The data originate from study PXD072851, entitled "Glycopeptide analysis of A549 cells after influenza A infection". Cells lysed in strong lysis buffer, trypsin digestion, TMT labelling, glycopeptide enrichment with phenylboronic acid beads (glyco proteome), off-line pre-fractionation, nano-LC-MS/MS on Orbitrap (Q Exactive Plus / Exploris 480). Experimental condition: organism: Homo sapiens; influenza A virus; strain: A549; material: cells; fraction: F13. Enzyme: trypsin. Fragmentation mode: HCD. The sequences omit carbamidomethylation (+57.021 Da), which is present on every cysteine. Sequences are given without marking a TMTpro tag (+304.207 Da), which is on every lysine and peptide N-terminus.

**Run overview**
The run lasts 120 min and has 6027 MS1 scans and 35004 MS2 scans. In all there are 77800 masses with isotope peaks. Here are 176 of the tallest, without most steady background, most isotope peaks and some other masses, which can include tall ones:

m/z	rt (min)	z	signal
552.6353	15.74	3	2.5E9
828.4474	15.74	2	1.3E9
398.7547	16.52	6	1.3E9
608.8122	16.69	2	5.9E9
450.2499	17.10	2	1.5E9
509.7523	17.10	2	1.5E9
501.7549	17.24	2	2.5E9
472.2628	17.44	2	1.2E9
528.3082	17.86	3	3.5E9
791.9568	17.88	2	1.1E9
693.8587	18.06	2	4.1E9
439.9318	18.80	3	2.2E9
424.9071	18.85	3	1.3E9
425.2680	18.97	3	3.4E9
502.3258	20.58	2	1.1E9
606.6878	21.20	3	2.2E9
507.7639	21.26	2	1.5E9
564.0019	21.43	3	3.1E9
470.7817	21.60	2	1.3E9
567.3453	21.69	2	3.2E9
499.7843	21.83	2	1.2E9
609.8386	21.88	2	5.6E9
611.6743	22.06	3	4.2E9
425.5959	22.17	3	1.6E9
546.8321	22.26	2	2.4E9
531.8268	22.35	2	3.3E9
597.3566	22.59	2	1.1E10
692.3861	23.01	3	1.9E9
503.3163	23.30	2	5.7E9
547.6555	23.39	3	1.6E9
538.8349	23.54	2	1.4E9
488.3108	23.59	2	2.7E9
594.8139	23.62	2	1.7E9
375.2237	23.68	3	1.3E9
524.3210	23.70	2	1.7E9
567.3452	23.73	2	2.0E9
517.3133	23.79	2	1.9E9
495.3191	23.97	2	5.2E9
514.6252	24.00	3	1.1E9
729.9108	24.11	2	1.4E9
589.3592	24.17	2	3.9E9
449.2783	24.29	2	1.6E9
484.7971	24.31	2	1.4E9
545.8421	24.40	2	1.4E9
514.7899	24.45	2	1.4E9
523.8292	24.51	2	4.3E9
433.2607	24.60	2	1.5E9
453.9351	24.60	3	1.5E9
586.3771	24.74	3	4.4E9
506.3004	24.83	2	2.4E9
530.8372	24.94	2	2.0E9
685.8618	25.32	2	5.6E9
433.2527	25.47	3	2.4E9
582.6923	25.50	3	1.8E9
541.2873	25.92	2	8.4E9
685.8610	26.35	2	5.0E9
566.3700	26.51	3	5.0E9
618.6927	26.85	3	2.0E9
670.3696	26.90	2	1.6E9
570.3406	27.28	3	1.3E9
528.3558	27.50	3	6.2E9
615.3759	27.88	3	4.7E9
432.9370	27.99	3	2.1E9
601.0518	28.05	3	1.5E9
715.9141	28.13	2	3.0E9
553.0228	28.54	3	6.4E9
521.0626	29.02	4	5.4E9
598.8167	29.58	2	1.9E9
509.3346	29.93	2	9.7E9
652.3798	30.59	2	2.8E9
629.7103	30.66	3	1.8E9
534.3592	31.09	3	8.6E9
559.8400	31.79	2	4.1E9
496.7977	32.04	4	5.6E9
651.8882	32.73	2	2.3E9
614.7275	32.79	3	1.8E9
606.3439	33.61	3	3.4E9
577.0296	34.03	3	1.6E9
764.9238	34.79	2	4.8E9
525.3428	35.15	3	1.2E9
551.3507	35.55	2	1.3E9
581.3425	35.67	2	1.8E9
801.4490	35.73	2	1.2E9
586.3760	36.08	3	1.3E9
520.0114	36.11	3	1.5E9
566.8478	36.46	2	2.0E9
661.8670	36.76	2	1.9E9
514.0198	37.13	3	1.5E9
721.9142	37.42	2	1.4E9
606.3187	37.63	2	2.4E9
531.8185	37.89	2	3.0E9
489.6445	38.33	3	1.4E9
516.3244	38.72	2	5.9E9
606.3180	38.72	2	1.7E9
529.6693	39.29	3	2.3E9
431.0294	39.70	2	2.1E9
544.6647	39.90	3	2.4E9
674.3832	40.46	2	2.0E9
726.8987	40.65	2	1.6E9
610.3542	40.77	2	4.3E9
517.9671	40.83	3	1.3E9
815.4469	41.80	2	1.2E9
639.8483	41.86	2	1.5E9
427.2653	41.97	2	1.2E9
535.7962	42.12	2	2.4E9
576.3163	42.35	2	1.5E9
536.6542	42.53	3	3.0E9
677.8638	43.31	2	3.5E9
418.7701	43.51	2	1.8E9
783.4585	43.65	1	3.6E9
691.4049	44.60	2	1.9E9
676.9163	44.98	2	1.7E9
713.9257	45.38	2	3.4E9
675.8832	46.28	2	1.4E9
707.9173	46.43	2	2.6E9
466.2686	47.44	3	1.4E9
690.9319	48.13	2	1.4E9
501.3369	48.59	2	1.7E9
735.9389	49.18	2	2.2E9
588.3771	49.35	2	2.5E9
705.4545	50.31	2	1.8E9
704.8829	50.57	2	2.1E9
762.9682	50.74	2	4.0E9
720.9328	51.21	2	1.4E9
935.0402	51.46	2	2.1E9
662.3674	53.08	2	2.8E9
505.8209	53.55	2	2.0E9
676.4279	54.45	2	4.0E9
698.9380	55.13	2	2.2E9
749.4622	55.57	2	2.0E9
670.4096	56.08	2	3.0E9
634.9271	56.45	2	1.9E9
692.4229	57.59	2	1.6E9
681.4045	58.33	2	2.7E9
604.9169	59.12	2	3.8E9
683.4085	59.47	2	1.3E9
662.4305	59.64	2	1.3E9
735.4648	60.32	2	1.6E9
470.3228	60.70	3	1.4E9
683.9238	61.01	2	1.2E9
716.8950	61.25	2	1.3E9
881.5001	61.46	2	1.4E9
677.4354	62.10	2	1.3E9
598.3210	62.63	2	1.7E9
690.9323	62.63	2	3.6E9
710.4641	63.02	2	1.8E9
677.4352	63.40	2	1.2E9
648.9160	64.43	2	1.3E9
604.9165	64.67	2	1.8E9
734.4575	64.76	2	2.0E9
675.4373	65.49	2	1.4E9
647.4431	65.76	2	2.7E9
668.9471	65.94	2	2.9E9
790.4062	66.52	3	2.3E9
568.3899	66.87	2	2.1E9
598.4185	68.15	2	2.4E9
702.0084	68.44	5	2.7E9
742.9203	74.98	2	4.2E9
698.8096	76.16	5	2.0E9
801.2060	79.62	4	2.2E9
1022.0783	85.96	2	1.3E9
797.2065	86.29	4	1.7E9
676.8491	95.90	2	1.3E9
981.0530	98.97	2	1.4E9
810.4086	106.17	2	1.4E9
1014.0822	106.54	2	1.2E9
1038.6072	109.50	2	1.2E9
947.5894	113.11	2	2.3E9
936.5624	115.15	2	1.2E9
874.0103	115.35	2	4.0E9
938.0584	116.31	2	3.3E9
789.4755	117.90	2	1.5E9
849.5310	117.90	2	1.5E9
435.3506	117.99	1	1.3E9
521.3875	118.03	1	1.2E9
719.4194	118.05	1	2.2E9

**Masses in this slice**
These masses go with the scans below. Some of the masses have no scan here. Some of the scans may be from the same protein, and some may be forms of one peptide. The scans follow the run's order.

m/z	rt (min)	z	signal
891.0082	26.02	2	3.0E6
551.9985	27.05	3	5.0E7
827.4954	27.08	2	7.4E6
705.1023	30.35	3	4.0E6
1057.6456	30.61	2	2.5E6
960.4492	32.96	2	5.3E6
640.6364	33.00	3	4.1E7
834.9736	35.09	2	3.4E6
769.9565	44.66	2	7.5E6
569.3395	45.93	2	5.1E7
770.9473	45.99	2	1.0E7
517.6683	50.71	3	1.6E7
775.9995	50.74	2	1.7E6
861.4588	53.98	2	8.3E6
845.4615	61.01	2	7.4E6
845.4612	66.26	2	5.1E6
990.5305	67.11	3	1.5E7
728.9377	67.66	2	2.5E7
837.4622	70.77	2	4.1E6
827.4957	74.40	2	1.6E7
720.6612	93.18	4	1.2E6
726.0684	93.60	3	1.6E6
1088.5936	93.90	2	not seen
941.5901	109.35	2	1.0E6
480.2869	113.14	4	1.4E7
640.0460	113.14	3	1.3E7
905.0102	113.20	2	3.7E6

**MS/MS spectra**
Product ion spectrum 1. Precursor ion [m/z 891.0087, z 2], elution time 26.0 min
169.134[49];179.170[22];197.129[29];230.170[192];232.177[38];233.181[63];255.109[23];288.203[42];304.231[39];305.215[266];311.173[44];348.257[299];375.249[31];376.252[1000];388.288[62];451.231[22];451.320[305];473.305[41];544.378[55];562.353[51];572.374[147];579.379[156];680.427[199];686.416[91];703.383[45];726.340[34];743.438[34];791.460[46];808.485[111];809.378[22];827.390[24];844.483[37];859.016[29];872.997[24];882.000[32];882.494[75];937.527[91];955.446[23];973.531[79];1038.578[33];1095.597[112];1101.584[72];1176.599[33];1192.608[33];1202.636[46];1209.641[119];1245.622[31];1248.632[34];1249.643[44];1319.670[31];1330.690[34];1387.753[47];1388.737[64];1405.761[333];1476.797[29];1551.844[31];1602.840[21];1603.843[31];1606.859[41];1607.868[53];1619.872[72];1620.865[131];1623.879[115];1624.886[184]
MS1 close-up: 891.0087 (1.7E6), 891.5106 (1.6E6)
Assignment: APVNGTEQTQK
Probability correct: 0.99
From: Tight junction protein 1 (TJP1, Q07157)
Fragment assignments:
169.134: internal PV-CO
197.129: internal PV
305.215: tag ion
311.173: internal PVN
348.257: a_1
376.252: b_1
451.320: y_1
473.305: b_2
544.378: a_3
562.353: y_2-NH3
572.374: b_3
579.379: y_2
680.427: y_3
686.416: b_4
703.383: y_10(2+)
743.438: b_5
791.460: y_4-NH3
808.485: y_4
844.483: b_6
882.000: precursor-H2O(2+)
882.494: precursor-NH3(2+)
937.527: y_5
973.531: b_7
1038.578: y_6
1095.597: y_7
1101.584: b_8
1192.608: y_8-NH3
1202.636: b_9
1209.641: y_8
1330.690: b_10
1387.753: y_10-H2O
1388.737: y_10-NH3
1405.761: y_10

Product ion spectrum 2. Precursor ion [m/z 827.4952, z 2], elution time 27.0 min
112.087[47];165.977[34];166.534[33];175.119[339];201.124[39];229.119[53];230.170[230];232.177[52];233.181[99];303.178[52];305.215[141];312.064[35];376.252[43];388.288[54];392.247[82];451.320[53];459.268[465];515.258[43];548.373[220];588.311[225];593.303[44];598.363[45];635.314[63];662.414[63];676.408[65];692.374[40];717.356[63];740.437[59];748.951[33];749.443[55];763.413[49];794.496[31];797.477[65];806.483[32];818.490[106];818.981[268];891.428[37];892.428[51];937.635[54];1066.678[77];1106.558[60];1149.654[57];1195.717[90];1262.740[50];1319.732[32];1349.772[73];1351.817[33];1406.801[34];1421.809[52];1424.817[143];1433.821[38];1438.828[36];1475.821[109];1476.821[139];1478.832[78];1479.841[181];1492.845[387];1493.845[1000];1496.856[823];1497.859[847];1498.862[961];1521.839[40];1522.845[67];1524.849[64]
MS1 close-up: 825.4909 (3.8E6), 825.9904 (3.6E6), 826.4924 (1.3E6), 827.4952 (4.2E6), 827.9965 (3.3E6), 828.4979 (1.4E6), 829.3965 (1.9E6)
Assignment: SLKEEGVQR
Probability correct: 0.99
From: Alpha-taxilin (TXLNA, P40222)
Fragment assignments:
112.087: immonium R-NH3
175.119: y_1
303.178: y_2
305.215: tag ion
392.247: b_1
459.268: y_4
588.311: y_5
598.363: b_5(2+)
676.408: b_7(2+)
717.356: y_6
740.437: b_8(2+)
818.490: precursor-H2O(2+)
818.981: precursor-NH3(2+)
937.635: b_3
1066.678: b_4
1149.654: y_7
1195.717: b_5
1262.740: y_8
1351.817: b_7

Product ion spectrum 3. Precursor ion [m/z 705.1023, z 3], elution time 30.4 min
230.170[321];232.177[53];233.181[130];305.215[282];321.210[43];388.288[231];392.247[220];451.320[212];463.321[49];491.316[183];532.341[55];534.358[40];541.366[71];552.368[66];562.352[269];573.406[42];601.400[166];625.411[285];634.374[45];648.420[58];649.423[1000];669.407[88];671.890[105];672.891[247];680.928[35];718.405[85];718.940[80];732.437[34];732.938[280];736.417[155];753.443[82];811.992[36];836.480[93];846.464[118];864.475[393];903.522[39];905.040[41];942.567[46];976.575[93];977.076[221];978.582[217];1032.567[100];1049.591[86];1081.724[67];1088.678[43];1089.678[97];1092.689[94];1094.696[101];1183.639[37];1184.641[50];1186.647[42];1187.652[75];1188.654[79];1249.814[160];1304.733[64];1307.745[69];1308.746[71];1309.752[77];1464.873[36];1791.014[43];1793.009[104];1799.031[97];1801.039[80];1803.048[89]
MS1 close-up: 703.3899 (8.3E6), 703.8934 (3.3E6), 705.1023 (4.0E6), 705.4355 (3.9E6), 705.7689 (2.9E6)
Assignment: SVASSQPAKPTK
Probability correct: 0.99
From: Tight junction protein 1 (TJP1, Q07157)
Fragment assignments:
305.215: tag ion
392.247: b_1
451.320: y_1
463.321: a_2
491.316: b_2
534.358: a_3
541.366: y_4(2+)
552.368: y_2
562.352: b_3
601.400: internal PAK
625.411: y_6(2+)
649.423: y_3
680.928: y_7-NH3(2+)
718.405: b_5-H2O
732.938: b_9(2+)
736.417: b_5
811.992: y_10(2+)
836.480: a_6
846.464: b_6-H2O
864.475: b_6
1032.567: b_8
1081.724: y_4
1249.814: y_6
1464.873: b_9

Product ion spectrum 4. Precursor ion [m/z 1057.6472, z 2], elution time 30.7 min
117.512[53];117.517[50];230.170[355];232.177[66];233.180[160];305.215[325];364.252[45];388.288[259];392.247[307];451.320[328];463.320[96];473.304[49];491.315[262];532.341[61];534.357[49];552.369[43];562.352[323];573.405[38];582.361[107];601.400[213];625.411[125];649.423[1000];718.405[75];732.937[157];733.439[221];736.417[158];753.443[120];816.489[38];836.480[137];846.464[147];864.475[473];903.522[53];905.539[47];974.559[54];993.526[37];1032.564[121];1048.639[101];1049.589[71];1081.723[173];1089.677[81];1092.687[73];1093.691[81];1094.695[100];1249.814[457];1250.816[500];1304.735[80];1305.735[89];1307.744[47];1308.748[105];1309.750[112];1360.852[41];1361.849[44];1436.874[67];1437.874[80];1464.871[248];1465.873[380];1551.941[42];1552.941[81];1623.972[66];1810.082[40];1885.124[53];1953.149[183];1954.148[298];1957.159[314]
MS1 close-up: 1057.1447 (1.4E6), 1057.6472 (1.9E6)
Assignment: SVASSQPAKPTK picked at isotope +1
Probability correct: 0.99
From: Tight junction protein 1 (TJP1, Q07157)
Fragment assignments:
305.215: tag ion
364.252: a_1
392.247: b_1
451.320: y_1
463.320: a_2
473.304: b_2-H2O
491.315: b_2
534.357: a_3
552.369: y_2
562.352: b_3
601.400: internal PAK
625.411: y_6(2+)
649.423: y_3
718.405: b_5-H2O
732.937: b_9(2+)
733.439: b_9(2+) iso1
736.417: b_5
836.480: a_6
846.464: b_6-H2O
864.475: b_6
1032.564: b_8
1048.639: precursor-NH3(2+)
1081.723: y_4
1249.814: y_6
1250.816: y_6 iso1
1360.852: y_7-NH3
1361.849: y_7-NH3 iso1
1436.874: a_9
1437.874: a_9 iso1
1464.871: b_9
1465.873: b_9 iso1
1551.941: y_9
1552.941: y_9 iso1

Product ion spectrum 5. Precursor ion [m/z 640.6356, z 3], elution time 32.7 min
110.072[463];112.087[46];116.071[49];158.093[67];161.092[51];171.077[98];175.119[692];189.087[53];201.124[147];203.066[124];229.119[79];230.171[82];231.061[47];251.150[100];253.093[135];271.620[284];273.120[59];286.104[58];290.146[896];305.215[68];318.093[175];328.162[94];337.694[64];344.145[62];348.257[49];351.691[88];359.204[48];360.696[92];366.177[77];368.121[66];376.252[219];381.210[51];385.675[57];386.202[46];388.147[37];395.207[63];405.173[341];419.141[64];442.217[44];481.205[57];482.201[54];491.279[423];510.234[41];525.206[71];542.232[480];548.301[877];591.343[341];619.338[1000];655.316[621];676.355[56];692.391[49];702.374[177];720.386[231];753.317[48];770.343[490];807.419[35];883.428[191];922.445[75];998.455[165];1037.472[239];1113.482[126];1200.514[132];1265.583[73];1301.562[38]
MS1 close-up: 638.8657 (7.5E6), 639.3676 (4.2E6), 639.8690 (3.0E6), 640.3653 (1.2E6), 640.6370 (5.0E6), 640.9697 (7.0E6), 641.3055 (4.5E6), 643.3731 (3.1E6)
Assignment: ADGATSDDLDLHDDR
Probability correct: 0.99
From: Tight junction protein 1 (TJP1, Q07157)
Fragment assignments:
110.072: immonium H
112.087: immonium R-NH3
158.093: y_1-NH3
161.092: internal TS-CO
171.077: internal TS-H2O
175.119: y_1
189.087: internal TS
201.124: internal DL-CO
203.066: internal SD
229.119: internal DL
231.061: internal DD
251.150: internal LH
253.093: internal HD
271.620: y_4(2+)
273.120: y_2-NH3
290.146: y_2
305.215: tag ion
318.093: internal SDD
328.162: y_5(2+)
344.145: internal DDL
348.257: a_1
366.177: internal DLH
368.121: internal HDD
376.252: b_1
385.675: y_6(2+)
388.147: y_3-NH3
405.173: y_3
419.141: internal TSDD
442.217: y_7(2+)
481.205: internal DLHD
491.279: b_2
525.206: y_4-NH3
542.232: y_4
548.301: b_3
591.343: a_4
619.338: b_4
655.316: y_5
692.391: a_5
702.374: b_5-H2O
720.386: b_5
753.317: y_6-NH3
770.343: y_6
807.419: b_6
883.428: y_7
922.445: b_7
998.455: y_8
1037.472: b_8
1113.482: y_9
1200.514: y_10
1265.583: b_10
1301.562: y_11

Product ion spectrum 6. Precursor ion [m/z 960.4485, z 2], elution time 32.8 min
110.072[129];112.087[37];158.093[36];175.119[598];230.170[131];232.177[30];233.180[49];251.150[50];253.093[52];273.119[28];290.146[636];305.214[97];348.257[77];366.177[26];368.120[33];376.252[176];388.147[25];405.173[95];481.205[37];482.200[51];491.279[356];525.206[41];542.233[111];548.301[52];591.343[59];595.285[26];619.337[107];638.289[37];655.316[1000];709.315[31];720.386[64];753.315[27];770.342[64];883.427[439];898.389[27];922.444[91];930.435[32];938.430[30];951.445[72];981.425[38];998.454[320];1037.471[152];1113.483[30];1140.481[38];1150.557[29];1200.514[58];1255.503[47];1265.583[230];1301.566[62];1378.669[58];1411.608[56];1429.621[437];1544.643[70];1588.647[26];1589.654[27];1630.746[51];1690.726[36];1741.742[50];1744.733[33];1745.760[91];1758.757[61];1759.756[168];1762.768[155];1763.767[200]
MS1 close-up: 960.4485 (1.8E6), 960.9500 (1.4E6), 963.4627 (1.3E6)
The same neutral mass as scan 5, at another charge and at about the same time. Shared peaks include scan 5's y_4, y_5, y_6, y_7, y_8, y_9, y_10 and y_11.
Assignment: ADGATSDDLDLHDDR
Probability correct: 0.99
From: Tight junction protein 1 (TJP1, Q07157)
Fragment assignments:
110.072: immonium H
112.087: immonium R-NH3
158.093: y_1-NH3
175.119: y_1
251.150: internal LH
253.093: internal HD
273.119: y_2-NH3
290.146: y_2
305.214: tag ion
348.257: a_1
366.177: internal DLH
368.120: internal HDD
376.252: b_1
388.147: y_3-NH3
405.173: y_3
481.205: internal DLHD
491.279: b_2
525.206: y_4-NH3
542.233: y_4
548.301: b_3
591.343: a_4
619.337: b_4
638.289: y_5-NH3
655.316: y_5
720.386: b_5
753.315: y_6-NH3
770.342: y_6
883.427: y_7
922.444: b_7
951.445: precursor-H2O(2+)
981.425: y_8-NH3
998.454: y_8
1037.471: b_8
1113.483: y_9
1150.557: b_9
1200.514: y_10
1265.583: b_10
1301.566: y_11
1378.669: b_11
1411.608: y_13-H2O
1429.621: y_13
1544.643: y_14
1630.746: b_13

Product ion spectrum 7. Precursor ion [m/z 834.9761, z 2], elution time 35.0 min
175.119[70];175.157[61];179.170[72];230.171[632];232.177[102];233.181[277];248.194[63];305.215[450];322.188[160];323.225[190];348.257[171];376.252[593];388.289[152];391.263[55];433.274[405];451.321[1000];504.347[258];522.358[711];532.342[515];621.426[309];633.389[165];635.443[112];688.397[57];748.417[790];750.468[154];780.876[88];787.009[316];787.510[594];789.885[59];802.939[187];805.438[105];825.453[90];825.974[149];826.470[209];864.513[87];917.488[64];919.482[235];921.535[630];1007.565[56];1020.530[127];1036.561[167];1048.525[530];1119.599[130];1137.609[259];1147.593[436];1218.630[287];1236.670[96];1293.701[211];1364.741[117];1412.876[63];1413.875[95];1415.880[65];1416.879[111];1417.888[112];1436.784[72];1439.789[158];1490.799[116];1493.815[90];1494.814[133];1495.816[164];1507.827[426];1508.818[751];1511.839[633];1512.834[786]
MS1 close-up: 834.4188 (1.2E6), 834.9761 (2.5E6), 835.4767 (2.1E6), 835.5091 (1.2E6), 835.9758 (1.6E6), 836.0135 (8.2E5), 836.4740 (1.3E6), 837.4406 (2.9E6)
Assignment: AGVTDGNEVAK
Probability correct: 0.99
From: Adenosine 5'-monophosphoramidase HINT2 (HINT2, Q9BX68)
Fragment assignments:
305.215: tag ion
348.257: a_1
376.252: b_1
433.274: b_2
451.321: y_1
504.347: a_3
522.358: y_2
532.342: b_3
621.426: y_3
633.389: b_4
748.417: b_5
750.468: y_4
805.438: b_6
825.974: precursor-H2O(2+)
826.470: precursor-NH3(2+)
864.513: y_5
919.482: b_7
921.535: y_6
1020.530: a_8
1036.561: y_7
1048.525: b_8
1119.599: y_8-H2O
1137.609: y_8
1147.593: b_9
1218.630: b_10
1236.670: y_9
1293.701: y_10

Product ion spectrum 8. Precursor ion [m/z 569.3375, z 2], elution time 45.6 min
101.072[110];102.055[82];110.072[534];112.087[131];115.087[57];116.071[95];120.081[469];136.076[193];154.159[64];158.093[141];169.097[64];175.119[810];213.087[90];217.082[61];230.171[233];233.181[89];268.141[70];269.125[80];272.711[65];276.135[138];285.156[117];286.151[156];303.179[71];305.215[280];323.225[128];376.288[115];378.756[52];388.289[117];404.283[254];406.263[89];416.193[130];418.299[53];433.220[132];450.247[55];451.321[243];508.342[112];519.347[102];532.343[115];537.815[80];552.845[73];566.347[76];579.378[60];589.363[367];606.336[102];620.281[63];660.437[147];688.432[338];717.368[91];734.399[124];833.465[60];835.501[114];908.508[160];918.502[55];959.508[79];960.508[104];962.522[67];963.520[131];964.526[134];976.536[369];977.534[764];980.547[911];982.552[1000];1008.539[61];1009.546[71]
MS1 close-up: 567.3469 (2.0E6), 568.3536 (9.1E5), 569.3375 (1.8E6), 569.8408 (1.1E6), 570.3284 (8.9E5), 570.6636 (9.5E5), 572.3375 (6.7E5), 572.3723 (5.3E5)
Assignment: VQGVFQR
Probability correct: 0.99
From: U3 small nucleolar RNA-associated protein 6 homolog (UTP6, Q9NYH9)
Fragment assignments:
101.072: immonium Q
112.087: immonium R-NH3
120.081: immonium F
158.093: y_1-NH3
175.119: y_1
285.156: internal QGV
286.151: y_2-NH3
303.179: y_2
305.215: tag ion
376.288: a_1
404.283: b_1
433.220: y_3-NH3
450.247: y_3
532.343: b_2
589.363: b_3
606.336: y_5
660.437: a_4
688.432: b_4
717.368: y_6-NH3
734.399: y_6
835.501: b_5

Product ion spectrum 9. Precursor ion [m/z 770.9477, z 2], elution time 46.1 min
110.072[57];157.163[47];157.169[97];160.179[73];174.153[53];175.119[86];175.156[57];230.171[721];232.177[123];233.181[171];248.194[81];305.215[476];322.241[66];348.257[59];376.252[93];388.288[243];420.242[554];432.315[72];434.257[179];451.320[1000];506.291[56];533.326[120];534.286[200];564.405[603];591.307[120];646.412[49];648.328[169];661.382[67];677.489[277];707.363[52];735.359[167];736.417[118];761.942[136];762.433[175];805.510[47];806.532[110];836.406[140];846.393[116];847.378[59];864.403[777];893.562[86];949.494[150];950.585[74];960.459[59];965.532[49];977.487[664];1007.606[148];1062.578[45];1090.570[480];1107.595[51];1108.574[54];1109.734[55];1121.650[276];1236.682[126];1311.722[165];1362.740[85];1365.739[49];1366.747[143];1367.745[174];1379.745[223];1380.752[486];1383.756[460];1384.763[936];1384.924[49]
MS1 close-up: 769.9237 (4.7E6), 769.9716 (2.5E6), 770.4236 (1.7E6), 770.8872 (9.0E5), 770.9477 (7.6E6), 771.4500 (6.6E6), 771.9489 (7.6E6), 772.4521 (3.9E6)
Assignment: DNGGSEILK
Probability correct: 0.99
From: Fibronectin type III domain-containing protein 3B (FNDC3B, Q53EP0)
Fragment assignments:
305.215: tag ion
420.242: b_1
451.320: y_1
506.291: a_2
534.286: b_2
564.405: y_2
591.307: b_3
648.328: b_4
677.489: y_3
707.363: a_5
735.359: b_5
761.942: precursor-H2O(2+)
762.433: precursor-NH3(2+)
806.532: y_4
836.406: a_6
846.393: b_6-H2O
847.378: b_6-NH3
864.403: b_6
893.562: y_5
949.494: a_7
950.585: y_6
960.459: b_7-NH3
977.487: b_7
1007.606: y_7
1062.578: a_8
1090.570: b_8
1121.650: y_8

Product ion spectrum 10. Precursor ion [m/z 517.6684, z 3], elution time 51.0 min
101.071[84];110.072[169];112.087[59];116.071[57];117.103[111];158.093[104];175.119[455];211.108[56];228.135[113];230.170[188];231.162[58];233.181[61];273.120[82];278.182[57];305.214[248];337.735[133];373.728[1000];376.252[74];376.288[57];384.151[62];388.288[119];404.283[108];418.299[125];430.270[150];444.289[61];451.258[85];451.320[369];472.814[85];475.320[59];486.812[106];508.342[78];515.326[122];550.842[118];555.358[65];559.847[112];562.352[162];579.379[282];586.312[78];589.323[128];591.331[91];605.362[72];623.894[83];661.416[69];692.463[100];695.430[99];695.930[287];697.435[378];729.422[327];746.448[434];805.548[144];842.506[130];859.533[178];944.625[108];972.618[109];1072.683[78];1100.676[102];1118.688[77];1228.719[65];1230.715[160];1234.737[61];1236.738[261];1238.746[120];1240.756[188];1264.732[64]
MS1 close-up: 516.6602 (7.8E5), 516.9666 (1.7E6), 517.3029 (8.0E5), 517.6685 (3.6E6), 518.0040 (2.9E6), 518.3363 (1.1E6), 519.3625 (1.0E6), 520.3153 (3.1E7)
Assignment: RAVDLIQK
Probability correct: 0.99
From: Flap endonuclease 1 (FEN1, P39748)
Fragment assignments:
101.071: immonium Q
112.087: immonium R-NH3
231.162: b_1(2+)
305.214: tag ion
373.728: b_4(2+)
430.270: b_5(2+)
451.320: y_1
486.812: b_6(2+)
515.326: b_2-NH3
550.842: b_7(2+)
562.352: y_2-NH3
579.379: y_2
692.463: y_3
729.422: b_4-NH3
746.448: b_4
805.548: y_4
842.506: b_5-NH3
859.533: b_5
944.625: a_6
972.618: b_6
1072.683: a_7
1100.676: b_7

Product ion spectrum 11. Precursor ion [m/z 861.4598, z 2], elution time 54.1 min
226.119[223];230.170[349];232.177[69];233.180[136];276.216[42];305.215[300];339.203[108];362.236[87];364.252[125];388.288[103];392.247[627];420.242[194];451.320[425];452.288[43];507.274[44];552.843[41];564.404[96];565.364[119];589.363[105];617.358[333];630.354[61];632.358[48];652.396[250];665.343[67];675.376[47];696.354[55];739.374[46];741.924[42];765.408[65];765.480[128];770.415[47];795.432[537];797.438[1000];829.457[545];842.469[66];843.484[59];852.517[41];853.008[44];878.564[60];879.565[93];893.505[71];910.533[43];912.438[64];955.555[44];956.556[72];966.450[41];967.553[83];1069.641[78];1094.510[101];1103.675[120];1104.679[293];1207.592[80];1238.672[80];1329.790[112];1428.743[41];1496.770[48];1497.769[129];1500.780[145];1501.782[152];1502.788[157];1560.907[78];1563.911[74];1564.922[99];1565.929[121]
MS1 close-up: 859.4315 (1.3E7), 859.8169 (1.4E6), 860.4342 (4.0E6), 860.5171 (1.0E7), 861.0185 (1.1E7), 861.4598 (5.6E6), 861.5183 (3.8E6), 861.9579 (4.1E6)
Assignment: DSGTM[+15.9949]W[+31.9898]QLK
Probability correct: 0.75
Alternatives: another sequence or form (confidence 0.25)
From: U3 small nucleolar RNA-associated protein 6 homolog (UTP6, Q9NYH9), if the peptide is right
Fragment assignments:
305.215: tag ion
392.247: a_1
420.242: b_1
451.320: y_1
507.274: b_2
564.404: y_2
665.343: b_4
829.457: precursor-CH4SO(2+)
893.505: y_4-NH3
910.533: y_4
966.450: b_6-CH4SO
1094.510: b_7-CH4SO
1207.592: b_8-CH4SO
1238.672: y_8-CH4SO

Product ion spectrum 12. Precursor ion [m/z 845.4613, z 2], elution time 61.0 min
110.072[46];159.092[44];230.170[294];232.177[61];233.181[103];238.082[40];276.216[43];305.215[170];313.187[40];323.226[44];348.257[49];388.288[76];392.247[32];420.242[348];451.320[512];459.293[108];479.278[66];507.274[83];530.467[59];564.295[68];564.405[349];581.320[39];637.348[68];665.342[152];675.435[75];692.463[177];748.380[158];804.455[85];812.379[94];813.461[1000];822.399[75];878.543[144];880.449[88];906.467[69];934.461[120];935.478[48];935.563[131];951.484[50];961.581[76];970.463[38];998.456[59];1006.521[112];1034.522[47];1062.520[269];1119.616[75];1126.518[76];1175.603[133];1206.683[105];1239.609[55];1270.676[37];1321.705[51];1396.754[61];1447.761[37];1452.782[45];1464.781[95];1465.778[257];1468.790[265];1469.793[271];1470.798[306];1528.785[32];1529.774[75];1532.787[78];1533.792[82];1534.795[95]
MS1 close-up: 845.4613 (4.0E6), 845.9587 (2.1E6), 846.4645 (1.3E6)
Assignment: DSGTM[+15.9949]WQLK
Probability correct: 0.99
From: U3 small nucleolar RNA-associated protein 6 homolog (UTP6, Q9NYH9)
Fragment assignments:
159.092: immonium W
305.215: tag ion
392.247: a_1
420.242: b_1
451.320: y_1
479.278: a_2
507.274: b_2
564.295: b_3
564.405: y_2
637.348: a_4
665.342: b_4
675.435: y_3-NH3
692.463: y_3
748.380: b_5-CH4SO
812.379: b_5
813.461: precursor-CH4SO(2+)
878.543: y_4
934.461: b_6-CH4SO
961.581: y_5-CH4SO
970.463: a_6
998.456: b_6
1062.520: b_7-CH4SO
1126.518: b_7
1175.603: b_8-CH4SO
1206.683: y_8-CH4SO
1239.609: b_8
1270.676: y_8

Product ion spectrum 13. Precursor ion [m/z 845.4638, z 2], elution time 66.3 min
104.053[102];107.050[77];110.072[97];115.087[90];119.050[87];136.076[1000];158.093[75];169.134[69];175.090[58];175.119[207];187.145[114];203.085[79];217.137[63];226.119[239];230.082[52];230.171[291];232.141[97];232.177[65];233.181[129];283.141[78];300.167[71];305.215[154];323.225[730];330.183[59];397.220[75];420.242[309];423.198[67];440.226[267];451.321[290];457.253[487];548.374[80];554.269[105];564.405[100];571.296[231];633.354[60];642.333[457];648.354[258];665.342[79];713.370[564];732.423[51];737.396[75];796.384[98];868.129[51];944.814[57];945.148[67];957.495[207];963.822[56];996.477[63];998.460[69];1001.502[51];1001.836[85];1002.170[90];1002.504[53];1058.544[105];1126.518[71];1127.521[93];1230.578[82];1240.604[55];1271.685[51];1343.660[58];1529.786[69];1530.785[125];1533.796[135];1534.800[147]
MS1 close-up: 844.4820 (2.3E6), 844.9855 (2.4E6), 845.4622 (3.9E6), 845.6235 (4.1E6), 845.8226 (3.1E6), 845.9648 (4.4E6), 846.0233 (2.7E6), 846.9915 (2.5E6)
The same precursor as scan 12, but 5 min later. Shared peaks include scan 12's b_1, b_4, b_6, b_7, y_1 and y_2.
Assignment: DSGTM[+15.9949]WQLK
Probability correct: 0.80
Alternatives: DSGTMW[+15.9949]QLK (confidence 0.10)
Localization is not certain.
From: U3 small nucleolar RNA-associated protein 6 homolog (UTP6, Q9NYH9)
Fragment assignments (first sequence):
104.053: immonium M
305.215: tag ion
420.242: b_1
451.321: y_1
564.405: y_2
665.342: b_4
998.460: b_6
1126.518: b_7
1127.521: b_7 iso1

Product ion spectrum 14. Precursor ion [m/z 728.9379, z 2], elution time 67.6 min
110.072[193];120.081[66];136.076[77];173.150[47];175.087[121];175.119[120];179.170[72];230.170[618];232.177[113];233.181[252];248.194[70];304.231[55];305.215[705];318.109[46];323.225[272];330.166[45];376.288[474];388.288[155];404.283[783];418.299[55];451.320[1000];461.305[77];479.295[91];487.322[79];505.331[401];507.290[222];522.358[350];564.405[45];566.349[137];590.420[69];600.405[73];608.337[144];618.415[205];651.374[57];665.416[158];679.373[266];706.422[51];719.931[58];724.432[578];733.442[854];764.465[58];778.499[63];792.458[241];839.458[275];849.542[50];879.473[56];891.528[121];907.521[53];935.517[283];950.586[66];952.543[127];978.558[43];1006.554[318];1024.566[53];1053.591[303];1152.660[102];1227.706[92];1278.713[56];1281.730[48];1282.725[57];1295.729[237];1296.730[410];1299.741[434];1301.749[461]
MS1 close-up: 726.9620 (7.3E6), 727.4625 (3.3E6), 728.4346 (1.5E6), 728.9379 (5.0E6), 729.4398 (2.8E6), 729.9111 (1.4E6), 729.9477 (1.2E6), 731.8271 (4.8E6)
Assignment: W[+15.9949]TAIVDK
Probability correct: 0.90
From: Importin-7 (IPO7, O95373)
Fragment assignments:
305.215: tag ion
451.320: y_1
479.295: a_1
507.290: b_1
566.349: y_2
608.337: b_2
651.374: a_3
665.416: y_3
679.373: b_3
719.931: precursor-H2O(2+)
764.465: a_4
778.499: y_4
792.458: b_4
849.542: y_5
891.528: b_5
950.586: y_6
978.558: a_6
1006.554: b_6

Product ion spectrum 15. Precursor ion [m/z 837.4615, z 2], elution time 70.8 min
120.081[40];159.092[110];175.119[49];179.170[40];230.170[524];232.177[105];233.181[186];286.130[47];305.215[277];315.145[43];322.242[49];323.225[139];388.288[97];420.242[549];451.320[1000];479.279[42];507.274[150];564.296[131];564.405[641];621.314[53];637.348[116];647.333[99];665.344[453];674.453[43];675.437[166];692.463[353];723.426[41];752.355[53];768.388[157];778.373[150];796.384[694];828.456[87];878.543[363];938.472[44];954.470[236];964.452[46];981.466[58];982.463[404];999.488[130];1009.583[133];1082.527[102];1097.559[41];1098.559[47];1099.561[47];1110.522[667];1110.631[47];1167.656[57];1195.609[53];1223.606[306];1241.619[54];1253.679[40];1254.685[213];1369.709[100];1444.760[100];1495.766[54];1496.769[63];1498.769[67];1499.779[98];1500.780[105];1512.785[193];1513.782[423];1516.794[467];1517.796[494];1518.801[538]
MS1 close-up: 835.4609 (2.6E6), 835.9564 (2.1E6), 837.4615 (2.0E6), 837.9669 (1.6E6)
Relative to scan 12, the neutral mass is about 16.00 Da lighter. Recurring here: that scan's b_1, b_2, b_3, b_4, y_1, y_2, y_3 and y_4. Shifted by that mass: scan 12's b_5 to 796.384, b_6 to 982.463, b_7 to 1110.522, b_8 to 1223.606, y_8 to 1254.685.
Assignment: DSGTMWQLK
Probability correct: 0.99
From: U3 small nucleolar RNA-associated protein 6 homolog (UTP6, Q9NYH9)
Fragment assignments:
159.092: immonium W
305.215: tag ion
315.145: internal WQ
420.242: b_1
451.320: y_1
479.279: a_2
507.274: b_2
564.296: b_3
564.405: y_2
637.348: a_4
647.333: b_4-H2O
665.344: b_4
674.453: y_3-H2O
675.437: y_3-NH3
692.463: y_3
768.388: a_5
778.373: b_5-H2O
796.384: b_5
828.456: precursor-H2O(2+)
878.543: y_4
954.470: a_6
964.452: b_6-H2O
982.463: b_6
1009.583: y_5
1082.527: a_7
1110.522: b_7
1110.631: y_6
1167.656: y_7
1195.609: a_8
1223.606: b_8
1254.685: y_8

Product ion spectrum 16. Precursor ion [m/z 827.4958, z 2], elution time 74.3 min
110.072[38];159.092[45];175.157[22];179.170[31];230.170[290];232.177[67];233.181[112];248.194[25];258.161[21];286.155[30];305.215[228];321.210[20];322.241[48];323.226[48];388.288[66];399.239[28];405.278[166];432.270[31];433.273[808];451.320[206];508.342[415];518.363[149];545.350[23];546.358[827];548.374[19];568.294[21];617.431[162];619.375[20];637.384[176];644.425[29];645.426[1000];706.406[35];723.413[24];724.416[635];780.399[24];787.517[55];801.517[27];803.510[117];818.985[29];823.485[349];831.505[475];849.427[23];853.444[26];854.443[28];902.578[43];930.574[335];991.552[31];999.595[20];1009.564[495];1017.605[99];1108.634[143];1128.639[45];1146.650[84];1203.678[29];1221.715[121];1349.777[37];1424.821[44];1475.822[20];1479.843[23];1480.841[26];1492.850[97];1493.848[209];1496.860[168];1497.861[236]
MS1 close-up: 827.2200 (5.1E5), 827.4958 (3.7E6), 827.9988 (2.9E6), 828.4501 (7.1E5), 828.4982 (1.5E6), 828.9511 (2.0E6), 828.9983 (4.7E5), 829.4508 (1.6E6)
Assignment: QLVWVSEGK
Probability correct: 0.99
From: Tight junction protein 1 (TJP1, Q07157)
Fragment assignments:
159.092: immonium W
258.161: internal VW-CO
286.155: internal VW
305.215: tag ion
399.239: internal LVW
405.278: a_1
433.273: b_1
451.320: y_1
508.342: y_2
518.363: a_2
546.358: b_2
617.431: a_3
619.375: y_3-H2O
637.384: y_3
645.426: b_3
706.406: y_4-H2O
724.416: y_4
803.510: a_4
818.985: precursor-NH3(2+)
823.485: y_5
831.505: b_4
902.578: a_5
930.574: b_5
991.552: y_6-H2O
999.595: b_6-H2O
1009.564: y_6
1017.605: b_6
1108.634: y_7
1128.639: b_7-H2O
1146.650: b_7
1203.678: b_8
1221.715: y_8

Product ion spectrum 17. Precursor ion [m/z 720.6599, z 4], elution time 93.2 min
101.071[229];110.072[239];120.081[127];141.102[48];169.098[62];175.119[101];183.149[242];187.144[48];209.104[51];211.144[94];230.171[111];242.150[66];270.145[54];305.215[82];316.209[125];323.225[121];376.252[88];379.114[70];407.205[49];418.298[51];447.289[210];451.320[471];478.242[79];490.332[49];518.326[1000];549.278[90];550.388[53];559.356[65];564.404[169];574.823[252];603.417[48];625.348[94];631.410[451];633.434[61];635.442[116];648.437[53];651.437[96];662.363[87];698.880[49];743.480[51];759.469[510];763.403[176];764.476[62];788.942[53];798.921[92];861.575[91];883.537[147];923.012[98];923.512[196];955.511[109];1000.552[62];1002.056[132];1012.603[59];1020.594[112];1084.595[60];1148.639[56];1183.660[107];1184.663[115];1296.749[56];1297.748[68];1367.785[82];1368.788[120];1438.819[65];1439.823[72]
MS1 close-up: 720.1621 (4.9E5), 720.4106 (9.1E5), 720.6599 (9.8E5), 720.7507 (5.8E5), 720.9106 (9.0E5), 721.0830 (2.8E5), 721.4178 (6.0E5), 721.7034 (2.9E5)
Assignment: AAALQPLPATHAALYHGM[+15.9949]ALALLSR picked at isotope +2
Probability correct: 0.90
From: RNA polymerase II-associated protein 1 (RPAP1, Q9BWH6)
Fragment assignments:
101.071: immonium Q
110.072: immonium H
175.119: y_1
270.145: internal PAT
305.215: tag ion
376.252: b_1
407.205: internal PATH
447.289: b_2
478.242: internal PATHA
490.332: a_3
518.326: b_3
549.278: internal PATHAA
559.356: y_5
603.417: a_4
631.410: b_4
743.480: y_7
759.469: b_5
883.537: y_9-CH4SO
1020.594: y_10-CH4SO
1084.595: y_10
1183.660: y_11-CH4SO
1184.663: y_11-CH4SO iso1
1296.749: y_12-CH4SO
1297.748: y_12-CH4SO iso1
1367.785: y_13-CH4SO
1368.788: y_13-CH4SO iso1
1438.819: y_14-CH4SO
1439.823: y_14-CH4SO iso1

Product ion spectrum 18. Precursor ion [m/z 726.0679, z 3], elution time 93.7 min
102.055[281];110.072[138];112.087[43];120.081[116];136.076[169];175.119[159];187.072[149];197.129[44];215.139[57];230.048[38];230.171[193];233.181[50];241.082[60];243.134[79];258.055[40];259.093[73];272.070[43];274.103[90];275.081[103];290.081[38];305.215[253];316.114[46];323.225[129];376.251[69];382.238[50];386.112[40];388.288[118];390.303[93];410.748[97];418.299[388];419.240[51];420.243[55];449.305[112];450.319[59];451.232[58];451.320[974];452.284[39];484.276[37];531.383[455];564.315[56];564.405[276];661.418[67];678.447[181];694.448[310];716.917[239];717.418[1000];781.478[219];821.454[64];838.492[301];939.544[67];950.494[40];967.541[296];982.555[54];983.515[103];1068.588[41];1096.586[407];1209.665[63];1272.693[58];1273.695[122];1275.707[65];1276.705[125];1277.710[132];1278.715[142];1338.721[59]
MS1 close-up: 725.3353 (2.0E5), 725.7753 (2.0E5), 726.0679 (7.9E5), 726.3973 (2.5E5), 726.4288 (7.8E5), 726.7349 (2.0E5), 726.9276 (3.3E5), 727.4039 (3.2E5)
Assignment: IIYSGEELECNLK
Probability correct: 0.99
From: Fibronectin type III domain-containing protein 3B (FNDC3B, Q53EP0)
Fragment assignments:
102.055: immonium E
136.076: immonium Y
187.072: internal GE
215.139: internal EL-CO
241.082: internal EE-H2O
243.134: internal EL
259.093: internal EE
272.070: internal EC-H2O
274.103: internal SGE
275.081: internal CN
290.081: internal EC
305.215: tag ion
316.114: internal GEE
390.303: a_1
418.299: b_1
451.320: y_1
531.383: b_2
564.405: y_2
661.418: y_3-NH3
678.447: y_3
694.448: b_3
781.478: b_4
821.454: y_4-NH3
838.492: b_5
939.544: a_6
950.494: y_5-NH3
967.541: b_6
1068.588: a_7
1096.586: b_7
1209.665: b_8
1338.721: b_9

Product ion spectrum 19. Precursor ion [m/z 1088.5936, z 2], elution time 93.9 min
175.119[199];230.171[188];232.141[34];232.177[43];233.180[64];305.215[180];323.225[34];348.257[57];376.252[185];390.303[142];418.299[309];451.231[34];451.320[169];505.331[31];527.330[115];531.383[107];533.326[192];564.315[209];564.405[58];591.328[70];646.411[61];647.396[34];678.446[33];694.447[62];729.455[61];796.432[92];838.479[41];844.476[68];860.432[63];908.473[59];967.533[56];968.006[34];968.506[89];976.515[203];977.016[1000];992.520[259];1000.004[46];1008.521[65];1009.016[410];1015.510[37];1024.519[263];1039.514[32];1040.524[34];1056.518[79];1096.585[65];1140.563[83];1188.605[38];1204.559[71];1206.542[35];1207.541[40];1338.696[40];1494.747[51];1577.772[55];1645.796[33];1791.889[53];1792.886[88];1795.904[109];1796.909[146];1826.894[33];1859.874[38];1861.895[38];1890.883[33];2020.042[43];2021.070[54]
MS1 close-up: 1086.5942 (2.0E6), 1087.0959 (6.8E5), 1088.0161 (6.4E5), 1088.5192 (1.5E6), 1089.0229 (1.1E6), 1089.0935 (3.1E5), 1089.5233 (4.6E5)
Same neutral mass as scan 18, in a different charge state and at about the same time. The peaks in common include that scan's b_1, b_2, b_3, b_6, b_7, y_1, y_2 and y_3.
Assignment: IIYSGEELECNLK
Probability correct: 0.99
From: Fibronectin type III domain-containing protein 3B (FNDC3B, Q53EP0)
Fragment assignments:
305.215: tag ion
390.303: a_1
418.299: b_1
451.320: y_1
531.383: b_2
564.405: y_2
678.446: y_3
694.447: b_3
838.479: y_4
967.533: b_6
1096.585: b_7
1645.796: y_11

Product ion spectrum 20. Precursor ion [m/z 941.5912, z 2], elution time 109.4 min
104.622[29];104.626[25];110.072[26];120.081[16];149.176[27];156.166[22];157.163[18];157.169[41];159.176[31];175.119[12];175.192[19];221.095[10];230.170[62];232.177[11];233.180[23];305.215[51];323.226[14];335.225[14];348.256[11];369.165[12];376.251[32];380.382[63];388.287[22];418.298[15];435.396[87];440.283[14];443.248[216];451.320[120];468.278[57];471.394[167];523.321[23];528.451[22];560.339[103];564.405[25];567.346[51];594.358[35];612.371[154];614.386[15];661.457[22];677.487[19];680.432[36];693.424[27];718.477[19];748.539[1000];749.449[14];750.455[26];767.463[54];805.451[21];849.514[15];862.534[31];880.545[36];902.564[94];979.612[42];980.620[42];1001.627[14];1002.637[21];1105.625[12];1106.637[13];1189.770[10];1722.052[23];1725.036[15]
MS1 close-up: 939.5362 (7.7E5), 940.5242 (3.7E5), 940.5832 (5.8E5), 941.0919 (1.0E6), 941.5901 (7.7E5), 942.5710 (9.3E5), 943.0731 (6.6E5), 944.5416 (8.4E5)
Assignment: AFAVGVQQ[+0.9840]VLLK
Probability correct: 0.50
Alternatives: AFAVGVQ[+0.9840]QVLLK (confidence 0.35); AFAVGVQQVLLK picked at isotope +1 (confidence 0.05)
From: Importin-7 (IPO7, O95373)
Fragment assignments (first sequence):
120.081: immonium F
305.215: tag ion
348.256: a_1
376.251: b_1
451.320: y_1
523.321: b_2
564.405: y_2
594.358: b_3
677.487: y_3
680.432: y_10(2+)
693.424: b_4
750.455: b_5
849.514: b_6
1106.637: b_8
1189.770: y_8
Probably mixed in: YVLSIVPSGPLK [z=2] - b_2 567.346, y_3 661.457, y_4 718.477, b_4 767.463, b_5 880.545, y_6 902.564, b_6 979.612, y_7 1001.627

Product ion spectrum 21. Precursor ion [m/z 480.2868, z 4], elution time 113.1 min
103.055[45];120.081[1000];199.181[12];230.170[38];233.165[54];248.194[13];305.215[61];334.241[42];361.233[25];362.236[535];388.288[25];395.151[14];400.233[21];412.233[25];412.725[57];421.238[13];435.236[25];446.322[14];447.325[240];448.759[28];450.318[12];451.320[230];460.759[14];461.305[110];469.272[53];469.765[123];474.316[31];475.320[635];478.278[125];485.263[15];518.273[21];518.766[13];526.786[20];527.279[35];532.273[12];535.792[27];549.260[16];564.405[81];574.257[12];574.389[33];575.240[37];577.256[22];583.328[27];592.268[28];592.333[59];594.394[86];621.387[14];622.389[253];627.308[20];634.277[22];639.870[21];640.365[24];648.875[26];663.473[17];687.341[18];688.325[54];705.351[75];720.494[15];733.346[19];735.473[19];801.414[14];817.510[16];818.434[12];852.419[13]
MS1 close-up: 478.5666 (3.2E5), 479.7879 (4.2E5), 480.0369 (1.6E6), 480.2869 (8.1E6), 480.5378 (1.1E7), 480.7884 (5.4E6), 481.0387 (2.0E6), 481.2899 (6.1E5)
Assignment: GLFIIDPNGVIK with an aluminium ion in place of three protons (+23.958 Da) (unlocalised)
Probability correct: 0.90
From: Thioredoxin-dependent peroxide reductase, mitochondrial (PRDX3, P30048)
Fragment assignments:
120.081: immonium F
305.215: tag ion
334.241: a_1
362.236: b_1
447.325: a_2
451.320: y_1
475.320: b_2
526.786: y_7-H2O(2+)
527.279: y_7-NH3(2+)
535.792: y_7(2+)
564.405: y_2
583.328: y_8-H2O(2+)
592.333: y_8(2+)
594.394: a_3
622.389: b_3
639.870: y_9-H2O(2+)
640.365: y_9-NH3(2+)
648.875: y_9(2+)
663.473: y_3
720.494: y_4
735.473: b_4
817.510: y_5-NH3

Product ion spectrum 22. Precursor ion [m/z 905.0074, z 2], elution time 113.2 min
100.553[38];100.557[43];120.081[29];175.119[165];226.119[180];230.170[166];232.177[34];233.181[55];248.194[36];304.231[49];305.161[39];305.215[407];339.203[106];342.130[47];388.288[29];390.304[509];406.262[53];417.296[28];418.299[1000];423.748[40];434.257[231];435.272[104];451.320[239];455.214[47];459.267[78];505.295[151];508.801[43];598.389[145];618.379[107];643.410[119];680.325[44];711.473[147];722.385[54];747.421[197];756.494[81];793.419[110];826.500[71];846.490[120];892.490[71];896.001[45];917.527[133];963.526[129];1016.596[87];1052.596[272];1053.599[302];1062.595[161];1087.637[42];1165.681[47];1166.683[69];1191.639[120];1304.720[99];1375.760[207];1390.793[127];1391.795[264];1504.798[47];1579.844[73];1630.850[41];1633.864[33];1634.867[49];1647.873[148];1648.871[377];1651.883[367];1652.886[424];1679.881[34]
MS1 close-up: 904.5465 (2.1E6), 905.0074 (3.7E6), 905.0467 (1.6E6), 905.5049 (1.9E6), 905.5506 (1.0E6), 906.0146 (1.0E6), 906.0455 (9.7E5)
Assignment: EALEVAVAGTELFR
Probability correct: 0.99
From: U3 small nucleolar RNA-associated protein 6 homolog (UTP6, Q9NYH9)
Fragment assignments:
120.081: immonium F
175.119: y_1
305.161: y_2-NH3
305.215: tag ion
406.262: a_1
434.257: b_1
435.272: y_3
505.295: b_2
618.379: b_3
722.385: y_6
747.421: b_4
793.419: y_7
846.490: b_5
892.490: y_8
896.001: precursor-H2O(2+)
917.527: b_6
963.526: y_9
1016.596: b_7
1062.595: y_10
1087.637: b_8
1191.639: y_11
1304.720: y_12
1375.760: y_13
Probably mixed in: IPQLPEDLFK [z=2] - y_1 451.320, y_2 598.389, b_3 643.410, y_3 711.473, b_4 756.494, y_4 826.500, y_6 1052.596, y_7 1165.681, y_9 1390.793

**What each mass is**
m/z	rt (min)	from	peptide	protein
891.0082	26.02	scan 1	APVNGTEQTQK	TJP1
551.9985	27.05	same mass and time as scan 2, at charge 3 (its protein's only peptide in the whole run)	SLKEEGVQR	TXLNA (rests on one peptide)
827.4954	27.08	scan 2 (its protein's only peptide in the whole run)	SLKEEGVQR	TXLNA (rests on one peptide)
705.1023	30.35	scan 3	SVASSQPAKPTK	TJP1
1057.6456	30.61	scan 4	SVASSQPAKPTK picked at isotope +1	TJP1
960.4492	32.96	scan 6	ADGATSDDLDLHDDR	TJP1
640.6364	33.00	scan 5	ADGATSDDLDLHDDR	TJP1
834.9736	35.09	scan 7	AGVTDGNEVAK	HINT2
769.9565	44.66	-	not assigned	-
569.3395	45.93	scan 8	VQGVFQR	UTP6
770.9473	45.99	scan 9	DNGGSEILK	FNDC3B
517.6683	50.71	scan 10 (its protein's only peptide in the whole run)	RAVDLIQK	FEN1 (rests on one peptide)
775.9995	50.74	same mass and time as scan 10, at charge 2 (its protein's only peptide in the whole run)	RAVDLIQK	FEN1 (rests on one peptide)
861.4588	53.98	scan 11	DSGTM[+15.9949]W[+31.9898]QLK (uncertain)	UTP6, if the peptide is right
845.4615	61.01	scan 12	DSGTM[+15.9949]WQLK	UTP6
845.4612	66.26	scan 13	DSGTM[+15.9949]WQLK (site uncertain)	UTP6
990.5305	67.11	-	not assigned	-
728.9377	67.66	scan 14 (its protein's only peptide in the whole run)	W[+15.9949]TAIVDK	IPO7 (rests on one peptide)
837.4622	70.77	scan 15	DSGTMWQLK	UTP6
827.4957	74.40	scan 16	QLVWVSEGK	TJP1
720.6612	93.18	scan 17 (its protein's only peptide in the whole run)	AAALQPLPATHAALYHGM[+15.9949]ALALLSR picked at isotope +2	RPAP1 (rests on one peptide)
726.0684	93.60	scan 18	IIYSGEELECNLK	FNDC3B
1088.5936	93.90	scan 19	IIYSGEELECNLK	FNDC3B
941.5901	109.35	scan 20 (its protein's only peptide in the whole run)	AFAVGVQQ[+0.9840]VLLK (modification uncertain)	IPO7 (rests on one peptide)
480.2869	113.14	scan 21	GLFIIDPNGVIK with an aluminium ion in place of three protons (+23.958 Da); the site is not settled	PRDX3
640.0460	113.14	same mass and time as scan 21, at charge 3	GLFIIDPNGVIK and an aluminium ion in place of three protons (+23.958 Da), position not fixed by the fragments	PRDX3
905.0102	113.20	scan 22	EALEVAVAGTELFR	UTP6

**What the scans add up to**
- Scans 1, 3, 4, 5, 6 and 16: 4 peptides of Tight junction protein 1 (TJP1, Q07157). These scans cover residues 175-186, 796-819 and 1508-1518 of its 1748 residues.
- Scans 8, 12, 13, 15 and 22: 3 peptides of U3 small nucleolar RNA-associated protein 6 homolog (UTP6, Q9NYH9). These scans cover residues 92-98 and 387-409 of its 597 residues. Scan 11 may belong here too.
- Scans 9, 18 and 19: 2 peptides of Fibronectin type III domain-containing protein 3B (FNDC3B, Q53EP0). These scans cover residues 331-343 and 598-606 of its 1204 residues.
- Scans 14 and 20: 2 peptides of Importin-7 (IPO7, O95373). These scans cover residues 126-132 and 295-306 of its 1038 residues.